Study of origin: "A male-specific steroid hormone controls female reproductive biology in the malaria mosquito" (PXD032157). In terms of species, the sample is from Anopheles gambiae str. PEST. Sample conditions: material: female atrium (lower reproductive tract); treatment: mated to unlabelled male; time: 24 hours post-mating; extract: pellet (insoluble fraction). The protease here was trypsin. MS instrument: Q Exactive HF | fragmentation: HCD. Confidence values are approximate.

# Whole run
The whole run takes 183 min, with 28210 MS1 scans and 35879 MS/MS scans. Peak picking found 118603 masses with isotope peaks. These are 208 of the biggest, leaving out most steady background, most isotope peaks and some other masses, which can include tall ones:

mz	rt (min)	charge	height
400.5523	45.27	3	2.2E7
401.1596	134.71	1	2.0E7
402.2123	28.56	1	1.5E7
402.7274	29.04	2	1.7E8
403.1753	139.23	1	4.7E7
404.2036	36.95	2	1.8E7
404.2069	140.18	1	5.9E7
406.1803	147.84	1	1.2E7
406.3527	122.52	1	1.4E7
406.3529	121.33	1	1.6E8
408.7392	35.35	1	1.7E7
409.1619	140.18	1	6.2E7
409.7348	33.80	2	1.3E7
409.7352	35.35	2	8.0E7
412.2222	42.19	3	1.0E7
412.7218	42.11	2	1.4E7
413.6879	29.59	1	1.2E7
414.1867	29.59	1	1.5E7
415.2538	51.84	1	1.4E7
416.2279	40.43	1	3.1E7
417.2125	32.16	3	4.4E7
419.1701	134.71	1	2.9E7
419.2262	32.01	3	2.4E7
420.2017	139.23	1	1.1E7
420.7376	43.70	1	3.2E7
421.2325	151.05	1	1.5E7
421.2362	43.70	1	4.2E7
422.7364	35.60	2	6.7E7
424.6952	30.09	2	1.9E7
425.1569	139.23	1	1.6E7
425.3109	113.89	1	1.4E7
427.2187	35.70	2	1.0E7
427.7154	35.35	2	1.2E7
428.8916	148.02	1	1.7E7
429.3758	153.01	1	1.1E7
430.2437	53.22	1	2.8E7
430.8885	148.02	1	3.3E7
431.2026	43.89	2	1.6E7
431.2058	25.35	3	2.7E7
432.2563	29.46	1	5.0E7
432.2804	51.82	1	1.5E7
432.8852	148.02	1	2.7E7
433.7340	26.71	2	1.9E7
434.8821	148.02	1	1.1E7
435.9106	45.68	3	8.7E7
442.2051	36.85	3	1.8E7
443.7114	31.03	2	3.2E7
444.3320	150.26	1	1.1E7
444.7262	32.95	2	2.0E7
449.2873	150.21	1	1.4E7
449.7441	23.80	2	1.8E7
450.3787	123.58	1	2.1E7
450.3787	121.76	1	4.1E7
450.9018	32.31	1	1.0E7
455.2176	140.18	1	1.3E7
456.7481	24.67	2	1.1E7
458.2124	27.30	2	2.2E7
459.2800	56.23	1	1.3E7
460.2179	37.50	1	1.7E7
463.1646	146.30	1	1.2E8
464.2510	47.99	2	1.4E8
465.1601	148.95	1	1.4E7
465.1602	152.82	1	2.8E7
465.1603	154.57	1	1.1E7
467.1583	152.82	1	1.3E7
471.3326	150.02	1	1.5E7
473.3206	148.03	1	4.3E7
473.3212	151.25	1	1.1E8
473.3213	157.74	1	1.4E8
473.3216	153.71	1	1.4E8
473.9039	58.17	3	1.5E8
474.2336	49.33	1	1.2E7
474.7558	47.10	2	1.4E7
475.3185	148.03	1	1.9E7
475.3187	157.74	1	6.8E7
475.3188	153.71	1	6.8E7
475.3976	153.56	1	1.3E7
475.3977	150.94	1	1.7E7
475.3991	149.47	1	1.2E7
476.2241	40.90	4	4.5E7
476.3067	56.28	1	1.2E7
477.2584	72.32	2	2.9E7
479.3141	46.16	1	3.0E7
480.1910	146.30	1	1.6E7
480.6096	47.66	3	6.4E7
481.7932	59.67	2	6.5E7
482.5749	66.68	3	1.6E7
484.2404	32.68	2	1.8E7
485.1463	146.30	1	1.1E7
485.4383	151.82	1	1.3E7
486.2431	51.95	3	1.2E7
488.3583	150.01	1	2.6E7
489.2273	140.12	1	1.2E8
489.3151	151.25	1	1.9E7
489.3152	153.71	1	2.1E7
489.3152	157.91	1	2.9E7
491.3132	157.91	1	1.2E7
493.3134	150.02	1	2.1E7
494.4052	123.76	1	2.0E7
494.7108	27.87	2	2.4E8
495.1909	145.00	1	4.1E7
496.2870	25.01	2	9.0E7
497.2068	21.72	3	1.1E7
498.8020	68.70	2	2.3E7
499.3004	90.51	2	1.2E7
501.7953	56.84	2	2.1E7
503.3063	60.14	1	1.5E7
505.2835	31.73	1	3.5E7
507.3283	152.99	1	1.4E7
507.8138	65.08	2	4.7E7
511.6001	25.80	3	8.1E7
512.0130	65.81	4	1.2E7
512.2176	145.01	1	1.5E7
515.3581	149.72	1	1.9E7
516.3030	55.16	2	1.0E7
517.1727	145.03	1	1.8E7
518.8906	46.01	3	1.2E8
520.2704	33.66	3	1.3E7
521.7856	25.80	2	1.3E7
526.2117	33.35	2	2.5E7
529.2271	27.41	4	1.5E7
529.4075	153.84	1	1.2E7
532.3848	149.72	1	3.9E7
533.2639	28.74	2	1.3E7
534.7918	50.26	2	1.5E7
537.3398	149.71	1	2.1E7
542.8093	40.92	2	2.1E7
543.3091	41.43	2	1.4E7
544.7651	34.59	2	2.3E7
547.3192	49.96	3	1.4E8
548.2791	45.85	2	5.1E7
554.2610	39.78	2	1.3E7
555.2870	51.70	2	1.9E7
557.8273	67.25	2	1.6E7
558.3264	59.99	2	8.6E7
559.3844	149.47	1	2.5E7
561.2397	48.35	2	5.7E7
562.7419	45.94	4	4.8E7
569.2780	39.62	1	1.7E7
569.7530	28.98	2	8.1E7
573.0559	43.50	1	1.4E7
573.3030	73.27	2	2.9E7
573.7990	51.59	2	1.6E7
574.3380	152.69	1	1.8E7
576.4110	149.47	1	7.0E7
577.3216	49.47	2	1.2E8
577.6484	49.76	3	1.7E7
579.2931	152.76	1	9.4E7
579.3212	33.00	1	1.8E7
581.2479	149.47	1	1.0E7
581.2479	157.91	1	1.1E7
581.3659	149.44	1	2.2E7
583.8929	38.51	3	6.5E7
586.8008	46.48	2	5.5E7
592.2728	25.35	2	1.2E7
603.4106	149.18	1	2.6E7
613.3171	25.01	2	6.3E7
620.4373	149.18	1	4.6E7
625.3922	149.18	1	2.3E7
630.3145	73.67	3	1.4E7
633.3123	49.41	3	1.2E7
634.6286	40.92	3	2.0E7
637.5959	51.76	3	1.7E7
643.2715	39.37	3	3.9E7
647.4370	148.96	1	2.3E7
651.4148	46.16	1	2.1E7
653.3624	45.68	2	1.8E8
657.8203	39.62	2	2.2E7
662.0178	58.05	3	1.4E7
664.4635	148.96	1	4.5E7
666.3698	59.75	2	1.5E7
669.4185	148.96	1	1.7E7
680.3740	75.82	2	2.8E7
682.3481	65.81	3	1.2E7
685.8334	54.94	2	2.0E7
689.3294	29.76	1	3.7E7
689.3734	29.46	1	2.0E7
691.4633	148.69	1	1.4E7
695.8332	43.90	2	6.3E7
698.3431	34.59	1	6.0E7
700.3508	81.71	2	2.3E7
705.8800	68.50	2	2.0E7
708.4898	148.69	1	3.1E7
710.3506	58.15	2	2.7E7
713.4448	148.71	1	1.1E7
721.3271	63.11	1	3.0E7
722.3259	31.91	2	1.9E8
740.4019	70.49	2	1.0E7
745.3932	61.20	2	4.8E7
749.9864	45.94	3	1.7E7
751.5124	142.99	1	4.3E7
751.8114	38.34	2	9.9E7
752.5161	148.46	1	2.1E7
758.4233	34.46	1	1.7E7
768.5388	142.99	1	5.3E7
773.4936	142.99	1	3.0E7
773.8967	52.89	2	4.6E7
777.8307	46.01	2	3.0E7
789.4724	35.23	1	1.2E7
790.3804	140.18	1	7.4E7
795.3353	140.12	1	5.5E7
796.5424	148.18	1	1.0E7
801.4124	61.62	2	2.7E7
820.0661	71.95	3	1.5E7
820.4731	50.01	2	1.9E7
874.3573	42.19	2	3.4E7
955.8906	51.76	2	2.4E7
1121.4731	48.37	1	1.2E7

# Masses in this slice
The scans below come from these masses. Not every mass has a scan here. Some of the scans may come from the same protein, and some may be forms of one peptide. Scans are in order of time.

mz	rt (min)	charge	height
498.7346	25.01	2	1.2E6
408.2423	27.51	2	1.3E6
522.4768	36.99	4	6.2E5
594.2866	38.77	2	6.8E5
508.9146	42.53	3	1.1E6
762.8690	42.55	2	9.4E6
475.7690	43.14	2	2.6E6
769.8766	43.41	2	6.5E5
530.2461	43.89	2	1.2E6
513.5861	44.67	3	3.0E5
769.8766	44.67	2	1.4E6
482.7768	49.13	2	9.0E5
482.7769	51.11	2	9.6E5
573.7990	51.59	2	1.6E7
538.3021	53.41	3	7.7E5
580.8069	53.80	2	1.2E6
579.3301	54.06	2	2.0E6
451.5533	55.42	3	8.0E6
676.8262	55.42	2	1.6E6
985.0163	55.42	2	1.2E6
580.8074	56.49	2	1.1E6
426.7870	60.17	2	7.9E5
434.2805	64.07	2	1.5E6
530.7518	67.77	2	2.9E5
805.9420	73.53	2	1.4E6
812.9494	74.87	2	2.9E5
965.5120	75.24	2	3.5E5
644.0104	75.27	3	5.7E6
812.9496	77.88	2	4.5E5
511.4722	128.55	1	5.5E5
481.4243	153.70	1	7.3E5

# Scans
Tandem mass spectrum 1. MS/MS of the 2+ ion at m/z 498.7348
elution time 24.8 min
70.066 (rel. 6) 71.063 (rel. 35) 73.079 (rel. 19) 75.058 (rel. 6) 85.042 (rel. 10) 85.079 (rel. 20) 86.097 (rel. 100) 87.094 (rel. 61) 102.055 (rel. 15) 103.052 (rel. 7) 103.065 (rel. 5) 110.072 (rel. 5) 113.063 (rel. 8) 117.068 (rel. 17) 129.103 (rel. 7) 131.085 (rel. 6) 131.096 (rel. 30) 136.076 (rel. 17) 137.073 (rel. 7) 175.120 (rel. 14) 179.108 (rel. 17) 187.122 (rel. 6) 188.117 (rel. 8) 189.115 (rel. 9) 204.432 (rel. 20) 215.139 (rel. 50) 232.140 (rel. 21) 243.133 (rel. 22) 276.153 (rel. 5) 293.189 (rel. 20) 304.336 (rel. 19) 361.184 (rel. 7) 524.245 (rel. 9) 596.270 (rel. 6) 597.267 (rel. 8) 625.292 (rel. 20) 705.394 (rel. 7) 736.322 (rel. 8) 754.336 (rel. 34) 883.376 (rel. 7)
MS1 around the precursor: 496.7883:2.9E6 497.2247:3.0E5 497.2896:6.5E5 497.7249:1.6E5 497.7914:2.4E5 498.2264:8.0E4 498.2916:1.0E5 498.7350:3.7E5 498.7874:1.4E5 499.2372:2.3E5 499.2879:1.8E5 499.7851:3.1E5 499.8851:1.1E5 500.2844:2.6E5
Peak assignments: y1+ +R = 175.120; y2+ +G = 232.140; y3+ +E = 361.184; y4+ +Y = 524.245; y5+ +T = 625.292; y6+ +E = 754.336; y7+ +E = 883.376; b2+ +LE = 243.133; y6-H2O+ = 736.322; a2+ = 215.139; L/I immonium = 86.097; E immonium = 102.055; Y immonium = 136.076
Peptide matches: {"LEETYEGR": "99%"}
Protein: Peptidase_M14 domain-containing protein (A0A0E4G9I6)

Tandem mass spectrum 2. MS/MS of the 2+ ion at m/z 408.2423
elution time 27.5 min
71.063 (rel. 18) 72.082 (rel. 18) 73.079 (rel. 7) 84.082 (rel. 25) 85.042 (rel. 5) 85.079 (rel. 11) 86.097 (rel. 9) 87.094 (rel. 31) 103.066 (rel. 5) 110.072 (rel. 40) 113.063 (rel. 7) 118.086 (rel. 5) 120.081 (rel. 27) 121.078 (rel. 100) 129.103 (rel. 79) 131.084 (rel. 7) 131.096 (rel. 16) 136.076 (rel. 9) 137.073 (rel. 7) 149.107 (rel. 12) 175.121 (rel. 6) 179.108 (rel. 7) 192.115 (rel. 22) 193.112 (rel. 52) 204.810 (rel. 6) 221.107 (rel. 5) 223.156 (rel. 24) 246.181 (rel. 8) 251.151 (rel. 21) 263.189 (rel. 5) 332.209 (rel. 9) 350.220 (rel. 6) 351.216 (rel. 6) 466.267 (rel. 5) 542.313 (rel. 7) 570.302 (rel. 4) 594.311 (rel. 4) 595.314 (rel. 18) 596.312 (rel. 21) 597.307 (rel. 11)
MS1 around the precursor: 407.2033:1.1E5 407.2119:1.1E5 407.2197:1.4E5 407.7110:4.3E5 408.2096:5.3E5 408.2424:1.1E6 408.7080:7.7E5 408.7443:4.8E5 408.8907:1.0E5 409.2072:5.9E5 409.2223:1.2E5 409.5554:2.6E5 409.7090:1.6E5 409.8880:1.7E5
Peak assignments: y1+ +V = 118.086; y2+ +K = 246.181; y4+ +GY = 466.267; b2+ +HL = 251.151; b3+ +V = 350.220; b5+ +GY = 570.302; b3-H2O+ = 332.209; a2+ = 223.156; a5+ = 542.313; V immonium = 72.082; K-NH3 immonium = 84.082; L/I immonium = 86.097; H immonium = 110.072; Y immonium = 136.076
Peptide matches: {"HLVGYKV": "45%", "something else": "55%"}
Protein: ATP synthase subunit g (AgaP_AGAP009491, Q7QG44), if the peptide is right

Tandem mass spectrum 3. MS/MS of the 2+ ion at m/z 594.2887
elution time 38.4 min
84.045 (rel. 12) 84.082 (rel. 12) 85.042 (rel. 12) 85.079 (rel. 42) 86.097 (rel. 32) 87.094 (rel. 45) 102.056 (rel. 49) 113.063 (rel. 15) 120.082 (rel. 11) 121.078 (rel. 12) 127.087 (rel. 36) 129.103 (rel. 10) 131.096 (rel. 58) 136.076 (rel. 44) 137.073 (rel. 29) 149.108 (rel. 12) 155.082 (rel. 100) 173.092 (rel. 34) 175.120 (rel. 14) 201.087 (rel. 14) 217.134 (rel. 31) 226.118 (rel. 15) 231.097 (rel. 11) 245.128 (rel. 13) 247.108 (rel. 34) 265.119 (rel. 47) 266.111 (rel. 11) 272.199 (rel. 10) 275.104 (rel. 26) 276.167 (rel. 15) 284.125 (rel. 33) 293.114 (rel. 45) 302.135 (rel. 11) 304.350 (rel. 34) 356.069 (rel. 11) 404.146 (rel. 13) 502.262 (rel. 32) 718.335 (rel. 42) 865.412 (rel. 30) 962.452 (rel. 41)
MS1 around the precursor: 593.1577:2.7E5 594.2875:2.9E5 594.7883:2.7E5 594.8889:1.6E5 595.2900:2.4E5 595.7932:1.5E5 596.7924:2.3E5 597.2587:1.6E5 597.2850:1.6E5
Peak assignments: y1+ +R = 175.120; y2+ +T = 276.167; y4+ +PE = 502.262; y6+ +SE = 718.335; y7+ +F = 865.412; y8+ +P = 962.452; b2+ +GP = 155.082; b3+ +A = 226.118; b2-H2O+ = 137.073; a2+ = 127.087; E-H2O immonium = 84.045; E immonium = 102.056; F immonium = 120.082
Peptide matches: {"GPAPFSEPETR": "99%"}
Protein: Peptidase_M14 domain-containing protein (A0A0E4G9I6)

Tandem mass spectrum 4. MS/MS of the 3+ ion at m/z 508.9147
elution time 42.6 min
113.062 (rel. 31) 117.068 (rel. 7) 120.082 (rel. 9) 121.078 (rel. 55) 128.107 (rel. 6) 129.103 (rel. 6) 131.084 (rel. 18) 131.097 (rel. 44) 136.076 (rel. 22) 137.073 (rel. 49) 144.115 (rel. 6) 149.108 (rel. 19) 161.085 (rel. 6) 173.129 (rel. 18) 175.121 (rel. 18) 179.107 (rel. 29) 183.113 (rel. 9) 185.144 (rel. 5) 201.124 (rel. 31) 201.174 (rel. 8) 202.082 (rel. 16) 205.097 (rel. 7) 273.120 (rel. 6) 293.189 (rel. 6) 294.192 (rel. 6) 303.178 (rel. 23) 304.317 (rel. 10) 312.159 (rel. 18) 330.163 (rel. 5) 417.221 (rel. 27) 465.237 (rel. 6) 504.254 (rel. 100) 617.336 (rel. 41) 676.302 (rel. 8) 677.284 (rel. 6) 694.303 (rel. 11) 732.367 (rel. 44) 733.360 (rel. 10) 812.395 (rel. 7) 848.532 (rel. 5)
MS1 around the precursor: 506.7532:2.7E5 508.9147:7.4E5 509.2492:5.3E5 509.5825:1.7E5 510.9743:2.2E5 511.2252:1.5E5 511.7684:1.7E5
Peak assignments: y1+ +R = 175.121; y3+ +AG = 303.178; y4+ +N = 417.221; y5+ +S = 504.254; y6+ +I = 617.336; y7+ +D = 732.367; b2+ +VT = 201.124; b3+ +E = 330.163; b6+ +YSN = 694.303; b2-H2O+ = 183.113; b3-H2O+ = 312.159; b6-H2O+ = 676.302; b6-NH3+ = 677.284; a2+ = 173.129; int SN = 202.082; int SNA = 273.120; Y immonium = 136.076
Peptide matches: {"VTEYSNVDISNAGR": "99%"}
Protein: Cytosol aminopeptidase (A0A1S4GWM4)

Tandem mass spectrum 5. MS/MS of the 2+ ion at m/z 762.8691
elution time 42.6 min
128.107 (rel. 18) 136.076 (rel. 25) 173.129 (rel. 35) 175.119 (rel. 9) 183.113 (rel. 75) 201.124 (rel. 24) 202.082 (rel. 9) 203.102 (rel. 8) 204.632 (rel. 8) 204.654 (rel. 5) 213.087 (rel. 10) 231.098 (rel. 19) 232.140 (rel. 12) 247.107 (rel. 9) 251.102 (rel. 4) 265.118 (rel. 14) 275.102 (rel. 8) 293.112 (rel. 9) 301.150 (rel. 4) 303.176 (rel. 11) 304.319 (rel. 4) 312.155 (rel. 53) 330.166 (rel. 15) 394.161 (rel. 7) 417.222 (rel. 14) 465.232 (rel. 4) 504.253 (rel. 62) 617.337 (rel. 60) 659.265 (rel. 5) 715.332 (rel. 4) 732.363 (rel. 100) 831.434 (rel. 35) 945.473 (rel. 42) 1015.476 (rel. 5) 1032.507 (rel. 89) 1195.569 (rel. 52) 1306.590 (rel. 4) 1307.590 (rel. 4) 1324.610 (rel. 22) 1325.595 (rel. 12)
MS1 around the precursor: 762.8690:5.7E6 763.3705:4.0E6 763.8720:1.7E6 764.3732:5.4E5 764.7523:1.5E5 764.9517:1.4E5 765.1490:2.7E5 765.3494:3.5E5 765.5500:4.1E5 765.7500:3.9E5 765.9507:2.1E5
The same neutral mass as scan 4, at another charge and at about the same time. Recurring here: that scan's b2+, b3+, y1+, y3+, y4+, y5+, y6+ and y7+.
Peak assignments: y1+ +R = 175.119; y2+ +G = 232.140; y3+ +A = 303.176; y4+ +N = 417.222; y5+ +S = 504.253; y6+ +I = 617.337; y7+ +D = 732.363; y8+ +V = 831.434; y9+ +N = 945.473; y10+ +S = 1032.507; y11+ +Y = 1195.569; y12+ +E = 1324.610; b2+ +VT = 201.124; b3+ +E = 330.166; y7-NH3+ = 715.332; y10-NH3+ = 1015.476; y12-NH3+ = 1307.590; b2-H2O+ = 183.113; b3-H2O+ = 312.155; a2+ = 173.129; int SN = 202.082; int TE-CO = 203.102; int TE-H2O = 213.087; int TE = 231.098; int YS = 251.102; int EY-CO = 265.118; int EY-H2O = 275.102; int EY = 293.112; int SNV = 301.150; int TEY = 394.161; Y immonium = 136.076
Peptide matches: {"VTEYSNVDISNAGR": "99%"}
Protein: Cytosol aminopeptidase (A0A1S4GWM4)

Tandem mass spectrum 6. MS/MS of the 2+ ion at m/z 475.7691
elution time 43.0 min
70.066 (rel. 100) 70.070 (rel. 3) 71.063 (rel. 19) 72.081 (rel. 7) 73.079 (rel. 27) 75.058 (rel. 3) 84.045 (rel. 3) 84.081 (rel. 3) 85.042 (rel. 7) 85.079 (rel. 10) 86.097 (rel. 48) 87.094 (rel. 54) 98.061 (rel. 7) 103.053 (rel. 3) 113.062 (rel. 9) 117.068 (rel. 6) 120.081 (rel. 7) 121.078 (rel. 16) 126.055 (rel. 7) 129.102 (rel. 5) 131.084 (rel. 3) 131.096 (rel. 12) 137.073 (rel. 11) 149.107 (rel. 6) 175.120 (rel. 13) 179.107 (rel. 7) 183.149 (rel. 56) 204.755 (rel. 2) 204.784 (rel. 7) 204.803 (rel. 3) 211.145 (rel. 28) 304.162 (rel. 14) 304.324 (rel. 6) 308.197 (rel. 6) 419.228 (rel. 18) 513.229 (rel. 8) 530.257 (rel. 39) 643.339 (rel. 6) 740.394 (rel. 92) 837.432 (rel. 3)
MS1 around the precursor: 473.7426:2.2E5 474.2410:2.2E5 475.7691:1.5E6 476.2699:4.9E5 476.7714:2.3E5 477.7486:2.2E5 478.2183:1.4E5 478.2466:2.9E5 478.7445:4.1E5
Peak assignments: y1+ +R = 175.120; y2+ +E = 304.162; y4+ +PE = 530.257; y5+ +I = 643.339; y6+ +P = 740.394; y7++ +P = 419.228; b2+ +LP = 211.145; b3+ +P = 308.197; y4-NH3+ = 513.229; a2+ = 183.149; P immonium = 70.066; E-H2O immonium = 84.045; L/I immonium = 86.097
Peptide matches: {"LPPIPEER": "99%"}
Protein: AGAP009372-PA (AgaP_AGAP009372, A0NC41)

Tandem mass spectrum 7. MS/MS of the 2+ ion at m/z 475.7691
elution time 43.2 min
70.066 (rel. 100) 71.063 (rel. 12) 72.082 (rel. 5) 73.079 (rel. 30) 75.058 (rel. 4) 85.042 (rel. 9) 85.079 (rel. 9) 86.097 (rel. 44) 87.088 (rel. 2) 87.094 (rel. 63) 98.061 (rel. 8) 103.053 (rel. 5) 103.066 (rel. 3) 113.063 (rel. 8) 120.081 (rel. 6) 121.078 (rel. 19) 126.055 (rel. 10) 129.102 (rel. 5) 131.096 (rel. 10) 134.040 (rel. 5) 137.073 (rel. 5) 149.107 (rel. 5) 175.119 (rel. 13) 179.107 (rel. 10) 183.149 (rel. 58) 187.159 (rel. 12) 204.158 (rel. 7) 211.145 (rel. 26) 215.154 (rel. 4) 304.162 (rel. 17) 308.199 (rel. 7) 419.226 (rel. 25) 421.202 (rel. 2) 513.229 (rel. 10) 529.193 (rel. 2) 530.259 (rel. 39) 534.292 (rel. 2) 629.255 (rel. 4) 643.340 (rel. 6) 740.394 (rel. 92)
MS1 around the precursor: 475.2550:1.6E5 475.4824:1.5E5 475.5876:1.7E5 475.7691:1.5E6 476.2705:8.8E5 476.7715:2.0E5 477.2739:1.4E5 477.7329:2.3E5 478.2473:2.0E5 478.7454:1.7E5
Same precursor as scan 6 and at about the same time. The peaks in common include scan 6's b2+, b3+, y1+, y2+, y4+, y5+, y6+ and y7++.
Peak assignments: y1+ +R = 175.119; y2+ +E = 304.162; y4+ +PE = 530.259; y5+ +I = 643.340; y6+ +P = 740.394; y7++ +P = 419.226; b2+ +LP = 211.145; b3+ +P = 308.199; y4-NH3+ = 513.229; a2+ = 183.149; int PPIPE = 534.292; P immonium = 70.066; L/I immonium = 86.097
Peptide matches: {"LPPIPEER": "99%"}
Protein: AGAP009372-PA (AgaP_AGAP009372, A0NC41)

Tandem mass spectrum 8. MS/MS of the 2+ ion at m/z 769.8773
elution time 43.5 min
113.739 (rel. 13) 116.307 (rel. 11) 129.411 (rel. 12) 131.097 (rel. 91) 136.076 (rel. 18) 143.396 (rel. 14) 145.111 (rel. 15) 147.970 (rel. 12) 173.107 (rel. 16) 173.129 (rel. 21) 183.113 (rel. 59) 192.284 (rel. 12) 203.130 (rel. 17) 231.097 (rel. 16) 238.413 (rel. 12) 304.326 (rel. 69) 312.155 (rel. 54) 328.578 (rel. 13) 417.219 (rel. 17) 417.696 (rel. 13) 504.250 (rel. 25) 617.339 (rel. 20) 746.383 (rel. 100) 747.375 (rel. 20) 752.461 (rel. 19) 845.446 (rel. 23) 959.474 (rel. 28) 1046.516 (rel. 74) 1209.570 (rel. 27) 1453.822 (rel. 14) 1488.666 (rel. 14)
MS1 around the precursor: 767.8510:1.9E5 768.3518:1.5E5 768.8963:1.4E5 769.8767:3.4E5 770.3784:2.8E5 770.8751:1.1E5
Peak assignments: no assignments
Peptide matches: none found

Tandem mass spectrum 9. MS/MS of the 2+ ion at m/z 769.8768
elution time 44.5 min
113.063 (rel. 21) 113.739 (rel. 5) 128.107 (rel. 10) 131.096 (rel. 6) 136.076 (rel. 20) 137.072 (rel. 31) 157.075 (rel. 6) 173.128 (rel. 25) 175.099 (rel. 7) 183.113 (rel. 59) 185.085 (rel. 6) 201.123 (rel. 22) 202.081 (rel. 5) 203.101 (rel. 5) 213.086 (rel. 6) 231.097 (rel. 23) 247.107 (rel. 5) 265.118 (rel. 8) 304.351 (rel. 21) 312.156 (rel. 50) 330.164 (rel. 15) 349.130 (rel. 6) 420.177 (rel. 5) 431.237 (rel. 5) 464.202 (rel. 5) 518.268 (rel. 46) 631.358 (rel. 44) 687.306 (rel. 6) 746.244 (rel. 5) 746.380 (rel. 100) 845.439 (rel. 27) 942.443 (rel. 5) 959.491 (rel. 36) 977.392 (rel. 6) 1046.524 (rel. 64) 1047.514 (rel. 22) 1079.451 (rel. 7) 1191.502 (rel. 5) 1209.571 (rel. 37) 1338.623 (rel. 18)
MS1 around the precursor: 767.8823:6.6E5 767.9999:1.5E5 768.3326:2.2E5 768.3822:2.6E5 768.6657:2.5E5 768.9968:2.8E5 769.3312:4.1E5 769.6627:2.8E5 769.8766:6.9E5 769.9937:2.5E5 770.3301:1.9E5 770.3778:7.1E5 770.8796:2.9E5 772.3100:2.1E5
Relative to scan 5, this peptide measures about 14.02 Da heavier. Shared peaks include scan 5's b2+ and b3+. Shifted by that mass: scan 5's y4+ to 431.237, y5+ to 518.268, y6+ to 631.358, y7+ to 746.380, y8+ to 845.439.
Peak assignments: y4+ = 431.237; y5+ +S = 518.268; y6+ +I = 631.358; y7+ +D = 746.380; y8+ +V = 845.439; y9+ +N = 959.491; y10+ +S = 1046.524; y11+ +Y = 1209.571; y12+ +E = 1338.623; b2+ +VT = 201.123; b3+ +E = 330.164; b2-H2O+ = 183.113; b3-H2O+ = 312.156; a2+ = 173.128; int SN = 202.081; int TE-CO = 203.101; int TE-H2O = 213.086; int TE = 231.097; Y immonium = 136.076
Peptide matches: {"VTEYSNVDISNAGR[Methyl]": "85%", "something else": "15%"}
Protein: Cytosol aminopeptidase (A0A1S4GWM4)

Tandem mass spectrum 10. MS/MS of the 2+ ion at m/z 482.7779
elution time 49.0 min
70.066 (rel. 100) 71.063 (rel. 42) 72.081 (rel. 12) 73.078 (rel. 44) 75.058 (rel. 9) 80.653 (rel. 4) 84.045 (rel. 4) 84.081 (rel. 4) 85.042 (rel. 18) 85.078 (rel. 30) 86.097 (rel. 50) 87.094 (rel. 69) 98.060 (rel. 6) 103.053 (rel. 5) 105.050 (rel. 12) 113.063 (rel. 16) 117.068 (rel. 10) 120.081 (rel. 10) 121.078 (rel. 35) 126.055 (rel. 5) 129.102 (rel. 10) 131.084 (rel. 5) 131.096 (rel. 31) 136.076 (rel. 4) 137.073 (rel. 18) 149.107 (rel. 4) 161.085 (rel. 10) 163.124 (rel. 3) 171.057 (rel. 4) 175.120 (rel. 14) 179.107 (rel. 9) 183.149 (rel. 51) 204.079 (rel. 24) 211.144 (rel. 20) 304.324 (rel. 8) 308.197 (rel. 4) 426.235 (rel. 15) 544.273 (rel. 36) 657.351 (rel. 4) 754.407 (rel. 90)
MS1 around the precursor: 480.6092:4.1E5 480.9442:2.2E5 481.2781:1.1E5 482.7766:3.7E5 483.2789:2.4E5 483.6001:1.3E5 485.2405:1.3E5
Peak assignments: y1+ +R = 175.120; y4+ +PE[Methyl]E = 544.273; y5+ +I = 657.351; y6+ +P = 754.407; y7++ +P = 426.235; b2+ +LP = 211.144; b3+ +P = 308.197; a2+ = 183.149; P immonium = 70.066; E-H2O immonium = 84.045; L/I immonium = 86.097
Peptide matches: {"LPPIPE[Methyl]ER": "45%", "LPPIPEE[Methyl]R": "45%"}
Protein: AGAP009372-PA (AgaP_AGAP009372, A0NC41)

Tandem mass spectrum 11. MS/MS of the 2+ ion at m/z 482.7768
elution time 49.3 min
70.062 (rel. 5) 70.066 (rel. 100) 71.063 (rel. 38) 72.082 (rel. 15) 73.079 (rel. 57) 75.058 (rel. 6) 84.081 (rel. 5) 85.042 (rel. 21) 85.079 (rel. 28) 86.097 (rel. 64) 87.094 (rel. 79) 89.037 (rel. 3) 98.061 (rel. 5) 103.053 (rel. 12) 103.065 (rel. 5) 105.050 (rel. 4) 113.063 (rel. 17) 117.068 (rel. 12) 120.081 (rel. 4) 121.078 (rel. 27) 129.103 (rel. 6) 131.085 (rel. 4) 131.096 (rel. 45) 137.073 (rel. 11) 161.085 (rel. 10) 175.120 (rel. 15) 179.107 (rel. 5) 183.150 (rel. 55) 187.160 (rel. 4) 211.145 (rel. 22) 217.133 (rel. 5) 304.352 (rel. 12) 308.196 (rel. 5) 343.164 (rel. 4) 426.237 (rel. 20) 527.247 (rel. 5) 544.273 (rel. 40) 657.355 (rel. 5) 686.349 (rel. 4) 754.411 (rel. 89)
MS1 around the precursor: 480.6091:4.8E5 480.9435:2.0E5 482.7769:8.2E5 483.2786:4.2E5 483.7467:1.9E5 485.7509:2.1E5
Peak assignments: y1+ +R = 175.120; y4+ +PE[Methyl]E = 544.273; y5+ +I = 657.355; y6+ +P = 754.411; y7++ +P = 426.237; b2+ +LP = 211.145; b3+ +P = 308.196; y4-NH3+ = 527.247; a2+ = 183.150; P immonium = 70.066; L/I immonium = 86.097
Peptide matches: {"LPPIPE[Methyl]ER": "45%", "LPPIPEE[Methyl]R": "45%"}
Protein: AGAP009372-PA (AgaP_AGAP009372, A0NC41)

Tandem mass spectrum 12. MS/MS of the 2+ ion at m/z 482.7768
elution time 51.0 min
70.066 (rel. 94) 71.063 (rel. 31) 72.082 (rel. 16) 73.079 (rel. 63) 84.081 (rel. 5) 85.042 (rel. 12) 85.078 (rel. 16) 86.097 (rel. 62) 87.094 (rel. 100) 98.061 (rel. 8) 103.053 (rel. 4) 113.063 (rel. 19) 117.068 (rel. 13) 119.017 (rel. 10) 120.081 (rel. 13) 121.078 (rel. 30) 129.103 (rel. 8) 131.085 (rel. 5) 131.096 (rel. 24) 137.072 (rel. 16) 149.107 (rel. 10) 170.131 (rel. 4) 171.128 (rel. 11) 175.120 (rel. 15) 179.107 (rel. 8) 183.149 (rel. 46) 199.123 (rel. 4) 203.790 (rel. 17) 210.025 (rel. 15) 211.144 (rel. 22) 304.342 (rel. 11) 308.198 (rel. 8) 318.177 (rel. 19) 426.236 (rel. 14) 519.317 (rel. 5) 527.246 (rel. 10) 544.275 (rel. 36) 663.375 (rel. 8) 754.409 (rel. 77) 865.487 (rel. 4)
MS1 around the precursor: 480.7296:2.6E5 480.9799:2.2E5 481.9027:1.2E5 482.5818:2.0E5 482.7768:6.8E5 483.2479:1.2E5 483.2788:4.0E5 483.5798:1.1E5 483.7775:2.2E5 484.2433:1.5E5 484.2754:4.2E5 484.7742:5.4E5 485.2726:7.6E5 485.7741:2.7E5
Against scan 6, the neutral mass is about 14.02 Da heavier. The peaks in common include that scan's b2+, b3+ and y1+. Shifted by that mass, divided by the ion's charge: scan 6's y2+ to 318.177, y4+ to 544.275, y6+ to 754.409, y7++ to 426.236.
Peak assignments: y1+ +R = 175.120; y2+ +E[Methyl] = 318.177; y4+ +PE = 544.275; y6+ +PI = 754.409; y7++ +P = 426.236; b2+ +LP = 211.144; b3+ +P = 308.198; y4-NH3+ = 527.246; a2+ = 183.149; P immonium = 70.066; L/I immonium = 86.097
Peptide matches: {"LPPIPEE[Methyl]R": "80%", "LPPIPE[Methyl]ER": "5%"}
Protein: AGAP009372-PA (AgaP_AGAP009372, A0NC41)

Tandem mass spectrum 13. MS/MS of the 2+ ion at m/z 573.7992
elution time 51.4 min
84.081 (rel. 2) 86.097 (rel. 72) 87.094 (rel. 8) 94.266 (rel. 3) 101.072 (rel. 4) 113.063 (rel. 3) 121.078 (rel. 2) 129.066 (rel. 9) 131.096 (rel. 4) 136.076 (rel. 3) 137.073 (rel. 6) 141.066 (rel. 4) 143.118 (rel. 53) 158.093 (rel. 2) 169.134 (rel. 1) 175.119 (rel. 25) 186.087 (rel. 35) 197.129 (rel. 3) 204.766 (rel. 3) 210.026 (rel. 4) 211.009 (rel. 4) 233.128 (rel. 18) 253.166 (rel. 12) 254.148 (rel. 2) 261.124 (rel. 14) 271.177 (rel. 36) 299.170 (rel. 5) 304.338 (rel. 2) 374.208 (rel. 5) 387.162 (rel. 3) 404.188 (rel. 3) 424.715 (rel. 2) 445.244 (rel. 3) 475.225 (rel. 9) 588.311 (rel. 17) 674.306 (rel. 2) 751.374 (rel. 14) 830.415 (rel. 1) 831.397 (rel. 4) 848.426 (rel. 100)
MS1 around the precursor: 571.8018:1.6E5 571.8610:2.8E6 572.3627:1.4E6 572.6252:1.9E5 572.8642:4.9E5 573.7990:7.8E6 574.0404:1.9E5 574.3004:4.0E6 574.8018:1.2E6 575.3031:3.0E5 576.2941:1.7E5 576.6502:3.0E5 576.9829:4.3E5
Peak assignments: y1+ +R = 175.119; y3+ +ND = 404.188; y4+ +A = 475.225; y5+ +L = 588.311; y6+ +Y = 751.374; y7+ +P = 848.426; y7++ = 424.715; b2+ +GA = 129.066; b3+ +G = 186.087; b4+ +I = 299.170; y3-NH3+ = 387.162; y7-H2O+ = 830.415; y7-NH3+ = 831.397; a2+ = 101.072; a3+ = 158.093; a4+ = 271.177; int PY-CO = 233.128; int PY = 261.124; int IPY = 374.208; int PYLA = 445.244; L/I immonium = 86.097; Y immonium = 136.076
Peptide matches: {"GAGIPYLANDR": "99%"}
Protein: Cytosol aminopeptidase (A0A1S4GWM4)

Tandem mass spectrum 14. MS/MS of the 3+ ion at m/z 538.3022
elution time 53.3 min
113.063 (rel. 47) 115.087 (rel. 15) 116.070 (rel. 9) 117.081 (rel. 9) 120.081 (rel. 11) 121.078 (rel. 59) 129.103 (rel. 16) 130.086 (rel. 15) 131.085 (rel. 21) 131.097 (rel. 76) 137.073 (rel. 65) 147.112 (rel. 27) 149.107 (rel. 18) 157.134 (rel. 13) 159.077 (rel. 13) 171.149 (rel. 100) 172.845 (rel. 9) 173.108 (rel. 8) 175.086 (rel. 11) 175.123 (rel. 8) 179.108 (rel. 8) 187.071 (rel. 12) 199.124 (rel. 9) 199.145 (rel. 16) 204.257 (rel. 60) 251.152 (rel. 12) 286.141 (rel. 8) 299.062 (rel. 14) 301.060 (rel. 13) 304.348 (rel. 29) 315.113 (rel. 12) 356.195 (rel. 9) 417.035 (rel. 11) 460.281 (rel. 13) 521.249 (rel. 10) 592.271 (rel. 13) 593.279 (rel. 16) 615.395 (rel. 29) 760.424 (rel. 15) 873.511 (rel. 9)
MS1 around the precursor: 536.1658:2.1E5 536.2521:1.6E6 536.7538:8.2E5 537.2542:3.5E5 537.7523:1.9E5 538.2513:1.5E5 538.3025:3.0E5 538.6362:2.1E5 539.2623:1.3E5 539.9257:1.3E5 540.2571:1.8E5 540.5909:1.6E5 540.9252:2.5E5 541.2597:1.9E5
Peak assignments: y1+ +K = 147.112; y4+ +GE[Methyl]I = 460.281; y7+ +DGK = 760.424; y8+ +I = 873.511; b2+ +VV = 199.145; y1-H2O+ = 129.103; y1-NH3+ = 130.086; a2+ = 171.149; int VDA = 286.141; int ALGN = 356.195
Peptide matches: {"VVDALGNAIDGKGE[Methyl]IK": "35%", "something else": "65%"}
Protein: ATP synthase subunit alpha (1274812, Q7PHI8), if the peptide is right

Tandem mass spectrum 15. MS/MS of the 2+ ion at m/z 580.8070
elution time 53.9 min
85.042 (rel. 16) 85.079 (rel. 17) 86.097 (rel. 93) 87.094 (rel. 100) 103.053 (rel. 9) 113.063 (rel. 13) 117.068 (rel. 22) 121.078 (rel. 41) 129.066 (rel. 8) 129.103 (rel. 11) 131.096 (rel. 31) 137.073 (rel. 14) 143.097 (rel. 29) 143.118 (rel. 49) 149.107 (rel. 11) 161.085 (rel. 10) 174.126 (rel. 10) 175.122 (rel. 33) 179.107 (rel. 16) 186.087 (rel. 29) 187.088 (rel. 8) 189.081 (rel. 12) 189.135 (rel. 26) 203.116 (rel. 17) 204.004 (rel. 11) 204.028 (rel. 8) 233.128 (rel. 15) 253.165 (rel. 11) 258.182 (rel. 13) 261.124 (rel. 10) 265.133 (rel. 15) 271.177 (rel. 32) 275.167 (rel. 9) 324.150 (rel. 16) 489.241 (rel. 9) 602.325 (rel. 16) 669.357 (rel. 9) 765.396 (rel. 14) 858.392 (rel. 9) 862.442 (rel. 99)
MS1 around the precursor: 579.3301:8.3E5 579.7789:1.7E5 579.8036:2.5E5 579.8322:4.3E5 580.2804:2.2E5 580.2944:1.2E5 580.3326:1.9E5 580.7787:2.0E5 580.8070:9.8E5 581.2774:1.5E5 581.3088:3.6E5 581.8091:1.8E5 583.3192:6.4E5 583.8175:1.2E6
Compared with scan 13, the neutral mass is about 14.02 Da heavier. Shared peaks include scan 13's b2+ and b3+. Moved by the same mass: that scan's y4+ to 489.241, y5+ to 602.325, y6+ to 765.396, y7+ to 862.442.
Peak assignments: y4+ = 489.241; y5+ +L = 602.325; y6+ +Y = 765.396; y7+ +P = 862.442; b2+ +GA = 129.066; b3+ +G = 186.087; L/I immonium = 86.097
Peptide matches: {"GAGIPYLAND[Methyl]R": "50%", "GAGIPYLANDR[Methyl]": "35%"}
Protein: Cytosol aminopeptidase (A0A1S4GWM4)

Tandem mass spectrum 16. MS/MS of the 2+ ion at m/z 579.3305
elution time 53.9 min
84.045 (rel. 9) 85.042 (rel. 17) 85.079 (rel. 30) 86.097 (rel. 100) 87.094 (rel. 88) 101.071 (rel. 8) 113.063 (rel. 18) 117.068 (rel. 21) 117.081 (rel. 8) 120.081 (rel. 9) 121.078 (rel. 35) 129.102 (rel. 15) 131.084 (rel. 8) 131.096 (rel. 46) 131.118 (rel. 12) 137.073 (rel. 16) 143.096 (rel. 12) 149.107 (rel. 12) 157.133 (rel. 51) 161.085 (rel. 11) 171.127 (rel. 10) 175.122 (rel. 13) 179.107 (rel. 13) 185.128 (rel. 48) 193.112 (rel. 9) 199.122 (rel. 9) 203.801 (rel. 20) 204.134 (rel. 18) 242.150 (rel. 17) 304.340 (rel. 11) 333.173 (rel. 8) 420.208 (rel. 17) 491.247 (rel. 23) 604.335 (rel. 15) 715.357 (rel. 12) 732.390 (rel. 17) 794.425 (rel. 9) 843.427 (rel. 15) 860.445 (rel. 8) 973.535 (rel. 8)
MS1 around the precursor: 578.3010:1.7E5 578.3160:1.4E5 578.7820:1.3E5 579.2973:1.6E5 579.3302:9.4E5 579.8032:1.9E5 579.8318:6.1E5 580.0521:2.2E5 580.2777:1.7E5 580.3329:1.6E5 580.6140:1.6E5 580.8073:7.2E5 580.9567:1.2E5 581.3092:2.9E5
Peak assignments: y2+ +GK = 204.134; y3+ +E = 333.173; y4+ +S = 420.208; y5+ +A = 491.247; y6+ +I = 604.335; y7+ +Q = 732.390; y8+ +Q = 860.445; y9+ +L = 973.535; b2+ +AL = 185.128; y1-H2O+ = 129.102; y7-NH3+ = 715.357; y8-NH3+ = 843.427; a2+ = 157.133; int LQ = 242.150; E-H2O immonium = 84.045; L/I immonium = 86.097; Q immonium = 101.071
Peptide matches: {"ALLQQIASEGK": "99%"}
Protein: ATP synthase subunit alpha (1274812, Q7PHI8)

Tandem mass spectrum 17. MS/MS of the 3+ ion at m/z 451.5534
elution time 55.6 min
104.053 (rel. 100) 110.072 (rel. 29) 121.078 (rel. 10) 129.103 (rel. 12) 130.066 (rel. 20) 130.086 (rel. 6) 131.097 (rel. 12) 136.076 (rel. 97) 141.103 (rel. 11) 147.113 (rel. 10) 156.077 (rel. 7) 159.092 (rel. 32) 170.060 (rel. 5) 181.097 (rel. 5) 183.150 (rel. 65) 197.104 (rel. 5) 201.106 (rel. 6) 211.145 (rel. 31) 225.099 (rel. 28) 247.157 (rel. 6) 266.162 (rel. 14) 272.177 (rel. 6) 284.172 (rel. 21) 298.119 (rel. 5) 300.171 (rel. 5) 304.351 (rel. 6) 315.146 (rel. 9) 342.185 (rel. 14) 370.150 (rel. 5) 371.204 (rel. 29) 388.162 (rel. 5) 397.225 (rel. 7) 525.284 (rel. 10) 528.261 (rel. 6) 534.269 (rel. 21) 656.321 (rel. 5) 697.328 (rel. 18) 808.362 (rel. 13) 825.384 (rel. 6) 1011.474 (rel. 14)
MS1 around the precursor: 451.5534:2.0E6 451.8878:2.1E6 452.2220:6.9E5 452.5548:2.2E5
Peak assignments: y1+ +K = 147.113; y2+ +H = 284.172; y3+ +S = 371.204; y4+ +Y = 534.269; y5+ +Y = 697.328; y6+ +Q = 825.384; y7+ +W = 1011.474; b3+ +MPL = 342.185; b4+ +W = 528.261; b5+ +Q = 656.321; y1-H2O+ = 129.103; y1-NH3+ = 130.086; y2-H2O+ = 266.162; y6-NH3+ = 808.362; a2+ = 201.106; int PL-CO = 183.150; int SH-CO = 197.104; int PL = 211.145; int SH = 225.099; int LW-CO = 272.177; int LW = 300.171; int WQ = 315.146; int YSH-H2O = 370.150; int YSH = 388.162; int PLW = 397.225; int PLWQ = 525.284; M immonium = 104.053; H immonium = 110.072; Y immonium = 136.076; W immonium = 159.092
Peptide matches: {"MPLWQYYSHK": "99%"}
Protein: Cytosol aminopeptidase (A0A1S4GWM4)

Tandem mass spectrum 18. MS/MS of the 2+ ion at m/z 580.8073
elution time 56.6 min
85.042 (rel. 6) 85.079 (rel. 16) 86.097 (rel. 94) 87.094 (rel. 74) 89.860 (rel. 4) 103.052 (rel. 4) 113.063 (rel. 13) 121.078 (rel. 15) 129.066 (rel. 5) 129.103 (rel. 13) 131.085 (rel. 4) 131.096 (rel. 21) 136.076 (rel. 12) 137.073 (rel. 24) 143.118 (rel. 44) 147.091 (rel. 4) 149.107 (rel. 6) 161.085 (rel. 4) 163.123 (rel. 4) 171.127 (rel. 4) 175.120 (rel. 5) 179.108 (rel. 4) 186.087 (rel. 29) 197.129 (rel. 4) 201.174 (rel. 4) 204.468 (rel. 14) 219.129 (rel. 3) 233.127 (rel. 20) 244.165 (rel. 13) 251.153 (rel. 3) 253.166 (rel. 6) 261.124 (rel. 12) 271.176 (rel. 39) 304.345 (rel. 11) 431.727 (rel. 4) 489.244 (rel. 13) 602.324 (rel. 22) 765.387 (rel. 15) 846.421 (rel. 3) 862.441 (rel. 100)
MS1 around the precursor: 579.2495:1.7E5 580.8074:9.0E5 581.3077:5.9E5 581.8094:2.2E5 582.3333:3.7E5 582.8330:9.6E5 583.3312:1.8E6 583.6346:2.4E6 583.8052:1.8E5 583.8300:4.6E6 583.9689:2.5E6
Peak assignments: no assignments
Peptide matches: unknown

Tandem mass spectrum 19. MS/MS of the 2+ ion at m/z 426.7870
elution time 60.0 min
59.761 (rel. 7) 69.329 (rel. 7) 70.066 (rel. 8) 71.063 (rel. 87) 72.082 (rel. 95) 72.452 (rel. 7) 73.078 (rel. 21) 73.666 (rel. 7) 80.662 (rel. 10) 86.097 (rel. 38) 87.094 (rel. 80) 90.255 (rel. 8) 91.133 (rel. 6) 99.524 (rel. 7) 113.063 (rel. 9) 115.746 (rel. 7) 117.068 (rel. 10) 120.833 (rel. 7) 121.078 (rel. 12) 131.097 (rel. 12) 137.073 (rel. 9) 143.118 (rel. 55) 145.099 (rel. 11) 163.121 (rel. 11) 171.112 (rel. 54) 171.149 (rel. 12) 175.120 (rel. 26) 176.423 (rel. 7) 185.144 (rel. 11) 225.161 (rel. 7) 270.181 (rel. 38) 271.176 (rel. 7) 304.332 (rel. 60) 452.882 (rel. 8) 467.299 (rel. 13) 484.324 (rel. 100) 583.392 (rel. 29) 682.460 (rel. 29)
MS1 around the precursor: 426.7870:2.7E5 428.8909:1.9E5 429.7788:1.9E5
Peak assignments: y1+ +R = 175.120; y4+ +PVL = 484.324; y5+ +V = 583.392; y6+ +V = 682.460; b2+ +GL = 171.112; b3+ +V = 270.181; y2-NH3+ = 271.176; y4-NH3+ = 467.299; a2+ = 143.118; P immonium = 70.066; V immonium = 72.082; L/I immonium = 86.097
Peptide matches: {"GLVVPVLR": "75%", "something else": "25%"}
Protein: Dihydrolipoyllysine-residue succinyltransferase component of 2-oxoglutarate dehydrogenase complex, mitochondrial (1270895, Q7PSM6), if the peptide is right

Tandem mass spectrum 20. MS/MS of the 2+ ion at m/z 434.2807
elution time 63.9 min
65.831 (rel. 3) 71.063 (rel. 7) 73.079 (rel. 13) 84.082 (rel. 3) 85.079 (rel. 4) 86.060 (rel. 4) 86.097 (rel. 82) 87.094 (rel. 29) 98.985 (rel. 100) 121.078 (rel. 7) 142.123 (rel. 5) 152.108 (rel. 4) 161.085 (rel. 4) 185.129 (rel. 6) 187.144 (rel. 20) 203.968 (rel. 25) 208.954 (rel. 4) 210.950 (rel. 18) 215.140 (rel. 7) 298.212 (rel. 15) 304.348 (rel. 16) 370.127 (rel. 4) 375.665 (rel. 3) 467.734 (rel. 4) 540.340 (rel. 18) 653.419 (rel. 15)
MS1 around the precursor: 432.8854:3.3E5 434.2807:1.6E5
Peak assignments: no assignments
Peptide matches: no reliable match

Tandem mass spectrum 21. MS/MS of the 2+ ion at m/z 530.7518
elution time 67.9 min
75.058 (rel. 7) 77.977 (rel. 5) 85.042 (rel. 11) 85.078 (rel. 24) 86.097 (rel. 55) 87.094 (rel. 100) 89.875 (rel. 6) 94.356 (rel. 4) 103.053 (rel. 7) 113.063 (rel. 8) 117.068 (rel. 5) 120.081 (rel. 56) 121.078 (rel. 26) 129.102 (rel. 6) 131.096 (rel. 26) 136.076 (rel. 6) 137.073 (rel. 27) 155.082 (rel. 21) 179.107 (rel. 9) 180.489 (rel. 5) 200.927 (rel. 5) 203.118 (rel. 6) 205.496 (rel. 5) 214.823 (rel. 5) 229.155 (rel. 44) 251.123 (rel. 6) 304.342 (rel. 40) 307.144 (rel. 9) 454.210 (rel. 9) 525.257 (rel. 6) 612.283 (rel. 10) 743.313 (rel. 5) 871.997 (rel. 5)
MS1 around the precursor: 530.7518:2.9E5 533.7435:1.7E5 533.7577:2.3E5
Peak assignments: y2+ +C[Carbamidomethyl]K = 307.144; y3+ +F = 454.210; y4+ +A = 525.257; y5+ +S = 612.283; y6+ +M = 743.313; y1-H2O+ = 129.102; L/I immonium = 86.097; F immonium = 120.081
Peptide matches: {"LGFMSAFC[Carbamidomethyl]K": "99%"}
Protein: Dihydrolipoyllysine-residue succinyltransferase component of 2-oxoglutarate dehydrogenase complex, mitochondrial (1270895, Q7PSM6)

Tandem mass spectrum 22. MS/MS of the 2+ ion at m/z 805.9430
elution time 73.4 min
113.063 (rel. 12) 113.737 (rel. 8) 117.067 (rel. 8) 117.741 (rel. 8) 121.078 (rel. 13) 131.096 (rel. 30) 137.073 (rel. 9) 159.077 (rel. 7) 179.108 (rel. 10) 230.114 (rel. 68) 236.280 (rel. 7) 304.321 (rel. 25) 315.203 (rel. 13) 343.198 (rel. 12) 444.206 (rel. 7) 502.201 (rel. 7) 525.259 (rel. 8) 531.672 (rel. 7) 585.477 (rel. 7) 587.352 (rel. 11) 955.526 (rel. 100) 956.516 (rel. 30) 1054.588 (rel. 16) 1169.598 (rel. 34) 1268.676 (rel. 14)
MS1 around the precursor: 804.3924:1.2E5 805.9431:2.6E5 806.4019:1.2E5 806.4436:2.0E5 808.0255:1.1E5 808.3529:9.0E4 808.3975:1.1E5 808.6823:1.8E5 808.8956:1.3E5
Peak assignments: y5+ = 587.352; y9+ = 955.526; y10+ +V = 1054.588; y12+ +VD = 1268.676; b2+ +TG = 159.077; b3+ +A = 230.114; b4+ +I = 343.198; a4+ = 315.203
Peptide matches: {"TGAIVDVPVGDEILGR": "90%"}
Protein: ATP synthase subunit alpha (1274812, Q7PHI8)

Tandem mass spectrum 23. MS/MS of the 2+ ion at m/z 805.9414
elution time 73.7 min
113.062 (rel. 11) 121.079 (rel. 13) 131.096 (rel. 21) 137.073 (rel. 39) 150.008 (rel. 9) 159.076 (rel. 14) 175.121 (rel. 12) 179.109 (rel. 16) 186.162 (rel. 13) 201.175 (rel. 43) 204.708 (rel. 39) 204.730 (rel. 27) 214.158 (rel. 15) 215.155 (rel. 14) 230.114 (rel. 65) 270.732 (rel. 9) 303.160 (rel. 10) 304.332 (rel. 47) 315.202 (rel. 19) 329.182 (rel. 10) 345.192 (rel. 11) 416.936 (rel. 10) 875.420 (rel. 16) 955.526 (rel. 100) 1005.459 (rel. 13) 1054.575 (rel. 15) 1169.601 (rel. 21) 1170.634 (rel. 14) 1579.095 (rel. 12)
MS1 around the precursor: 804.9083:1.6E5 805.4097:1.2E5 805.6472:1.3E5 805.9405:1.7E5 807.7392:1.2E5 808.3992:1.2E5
The same precursor as scan 22 and at about the same time. Recurring here: scan 22's b2+, b3+, y9+ and y10+.
Peak assignments: y1+ +R = 175.121; y9+ = 955.526; y10+ +V = 1054.575; y11+ +D = 1169.601; b2+ +TG = 159.076; b3+ +A = 230.114
Peptide matches: {"TGAIVDVPVGDEILGR": "90%"}
Protein: ATP synthase subunit alpha (1274812, Q7PHI8)

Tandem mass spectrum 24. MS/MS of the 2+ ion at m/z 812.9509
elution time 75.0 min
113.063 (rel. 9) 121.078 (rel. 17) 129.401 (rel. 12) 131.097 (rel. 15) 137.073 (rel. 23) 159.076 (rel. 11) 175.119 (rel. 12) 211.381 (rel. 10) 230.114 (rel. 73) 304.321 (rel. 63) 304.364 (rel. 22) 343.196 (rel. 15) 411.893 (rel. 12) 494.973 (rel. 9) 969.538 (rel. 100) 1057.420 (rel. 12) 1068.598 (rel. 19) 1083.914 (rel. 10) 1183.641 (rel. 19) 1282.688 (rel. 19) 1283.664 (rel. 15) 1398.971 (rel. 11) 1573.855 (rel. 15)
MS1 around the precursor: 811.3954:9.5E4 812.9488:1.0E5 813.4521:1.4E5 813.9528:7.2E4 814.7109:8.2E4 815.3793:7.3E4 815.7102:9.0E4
Peak assignments: no assignments
Peptide matches: unidentified

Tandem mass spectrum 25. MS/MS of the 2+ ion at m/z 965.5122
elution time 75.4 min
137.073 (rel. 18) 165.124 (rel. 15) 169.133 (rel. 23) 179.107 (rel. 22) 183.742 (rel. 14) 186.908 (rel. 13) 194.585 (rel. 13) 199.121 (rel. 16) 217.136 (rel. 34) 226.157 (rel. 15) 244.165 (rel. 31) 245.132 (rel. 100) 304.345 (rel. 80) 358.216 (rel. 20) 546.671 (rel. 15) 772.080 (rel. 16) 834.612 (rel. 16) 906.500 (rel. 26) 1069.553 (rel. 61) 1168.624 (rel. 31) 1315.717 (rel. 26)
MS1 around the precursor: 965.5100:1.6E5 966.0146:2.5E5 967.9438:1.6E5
Peak assignments: y2+ +PK = 244.165; y8+ = 906.500; y9+ +Y = 1069.553; y10+ +V = 1168.624; y11+ +F = 1315.717; b2+ +LM = 245.132; b3+ +L = 358.216; a2+ = 217.136
Peptide matches: {"LMLADAFVYGQTTFKPK": "90%"}
Protein: Cytosol aminopeptidase (A0A1S4GWM4)

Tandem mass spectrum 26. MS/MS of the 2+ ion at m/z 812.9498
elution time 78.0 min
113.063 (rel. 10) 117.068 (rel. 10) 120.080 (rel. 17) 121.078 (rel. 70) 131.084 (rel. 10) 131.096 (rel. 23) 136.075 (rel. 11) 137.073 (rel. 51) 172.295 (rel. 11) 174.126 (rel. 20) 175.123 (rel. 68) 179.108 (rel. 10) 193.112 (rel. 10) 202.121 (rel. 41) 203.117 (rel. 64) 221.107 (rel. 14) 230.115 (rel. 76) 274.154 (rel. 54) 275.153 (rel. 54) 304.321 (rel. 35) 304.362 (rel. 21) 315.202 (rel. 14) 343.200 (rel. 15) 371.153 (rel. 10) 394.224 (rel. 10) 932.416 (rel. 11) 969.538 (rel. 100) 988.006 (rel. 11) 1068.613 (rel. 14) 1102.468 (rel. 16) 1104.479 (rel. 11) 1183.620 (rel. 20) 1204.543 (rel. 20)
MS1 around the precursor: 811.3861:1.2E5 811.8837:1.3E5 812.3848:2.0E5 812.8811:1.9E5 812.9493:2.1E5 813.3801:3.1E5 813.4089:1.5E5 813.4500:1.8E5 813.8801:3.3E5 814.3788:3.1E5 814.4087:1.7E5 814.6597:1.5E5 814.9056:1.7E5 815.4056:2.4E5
Peak assignments: no assignments
Peptide matches: unidentified

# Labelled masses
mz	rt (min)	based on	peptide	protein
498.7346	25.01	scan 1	LEETYEGR	Peptidase_M14 domain-containing protein (A0A0E4G9I6)
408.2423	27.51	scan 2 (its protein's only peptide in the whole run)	HLVGYKV (only a guess)	ATP synthase subunit g (Q7QG44), if the peptide is right (rests on one peptide)
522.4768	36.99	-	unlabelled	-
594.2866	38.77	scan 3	GPAPFSEPETR	Peptidase_M14 domain-containing protein (A0A0E4G9I6)
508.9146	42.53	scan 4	VTEYSNVDISNAGR	Cytosol aminopeptidase (A0A1S4GWM4)
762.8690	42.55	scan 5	VTEYSNVDISNAGR	Cytosol aminopeptidase (A0A1S4GWM4)
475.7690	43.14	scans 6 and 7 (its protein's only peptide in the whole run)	LPPIPEER	AGAP009372-PA (A0NC41) (rests on one peptide)
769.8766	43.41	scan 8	unlabelled	-
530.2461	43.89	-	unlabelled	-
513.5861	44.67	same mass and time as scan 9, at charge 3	VTEYSNVDISNAGR[Methyl]	Cytosol aminopeptidase (A0A1S4GWM4)
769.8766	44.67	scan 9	VTEYSNVDISNAGR[Methyl]	Cytosol aminopeptidase (A0A1S4GWM4)
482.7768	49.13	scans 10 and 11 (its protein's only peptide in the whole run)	LPPIPE[Methyl]ER (site uncertain)	AGAP009372-PA (A0NC41) (rests on one peptide)
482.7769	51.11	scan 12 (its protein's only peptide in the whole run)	LPPIPEE[Methyl]R (site uncertain)	AGAP009372-PA (A0NC41) (rests on one peptide)
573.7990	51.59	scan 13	GAGIPYLANDR	Cytosol aminopeptidase (A0A1S4GWM4)
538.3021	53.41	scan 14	VVDALGNAIDGKGE[Methyl]IK (only a guess)	ATP synthase subunit alpha (Q7PHI8), if the peptide is right
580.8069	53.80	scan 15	GAGIPYLAND[Methyl]R (site uncertain)	Cytosol aminopeptidase (A0A1S4GWM4)
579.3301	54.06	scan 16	ALLQQIASEGK	ATP synthase subunit alpha (Q7PHI8)
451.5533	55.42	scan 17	MPLWQYYSHK	Cytosol aminopeptidase (A0A1S4GWM4)
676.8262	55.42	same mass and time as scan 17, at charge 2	MPLWQYYSHK	Cytosol aminopeptidase (A0A1S4GWM4)
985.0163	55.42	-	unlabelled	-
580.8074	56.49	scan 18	unlabelled	-
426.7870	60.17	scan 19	GLVVPVLR (uncertain)	Dihydrolipoyllysine-residue succinyltransferase component of 2-oxoglutarate dehydrogenase complex, mitochondrial (Q7PSM6), if the peptide is right
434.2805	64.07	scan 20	unlabelled	-
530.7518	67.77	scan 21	LGFMSAFC[Carbamidomethyl]K	Dihydrolipoyllysine-residue succinyltransferase component of 2-oxoglutarate dehydrogenase complex, mitochondrial (Q7PSM6)
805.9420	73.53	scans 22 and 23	TGAIVDVPVGDEILGR	ATP synthase subunit alpha (Q7PHI8)
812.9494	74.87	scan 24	unlabelled	-
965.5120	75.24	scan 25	LMLADAFVYGQTTFKPK	Cytosol aminopeptidase (A0A1S4GWM4)
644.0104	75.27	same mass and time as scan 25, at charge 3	LMLADAFVYGQTTFKPK	Cytosol aminopeptidase (A0A1S4GWM4)
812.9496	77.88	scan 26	unlabelled	-
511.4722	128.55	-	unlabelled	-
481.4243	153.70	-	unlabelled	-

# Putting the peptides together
- Scans 1 and 3: 2 peptides of Peptidase_M14 domain-containing protein (A0A0E4G9I6). These scans cover residues 66-73 and 190-200 of its 329 residues.
- Scans 4, 5, 9, 13, 15, 17 and 25: 4 peptides of Cytosol aminopeptidase (A0A1S4GWM4). These scans cover residues 369-385, 433-456 and 491-501 of its 532 residues.
- Scans 16, 22 and 23: 2 peptides of ATP synthase subunit alpha (1274812, Q7PHI8). These scans cover residues 132-147 and 519-529 of its 551 residues. Scan 14 may belong here too.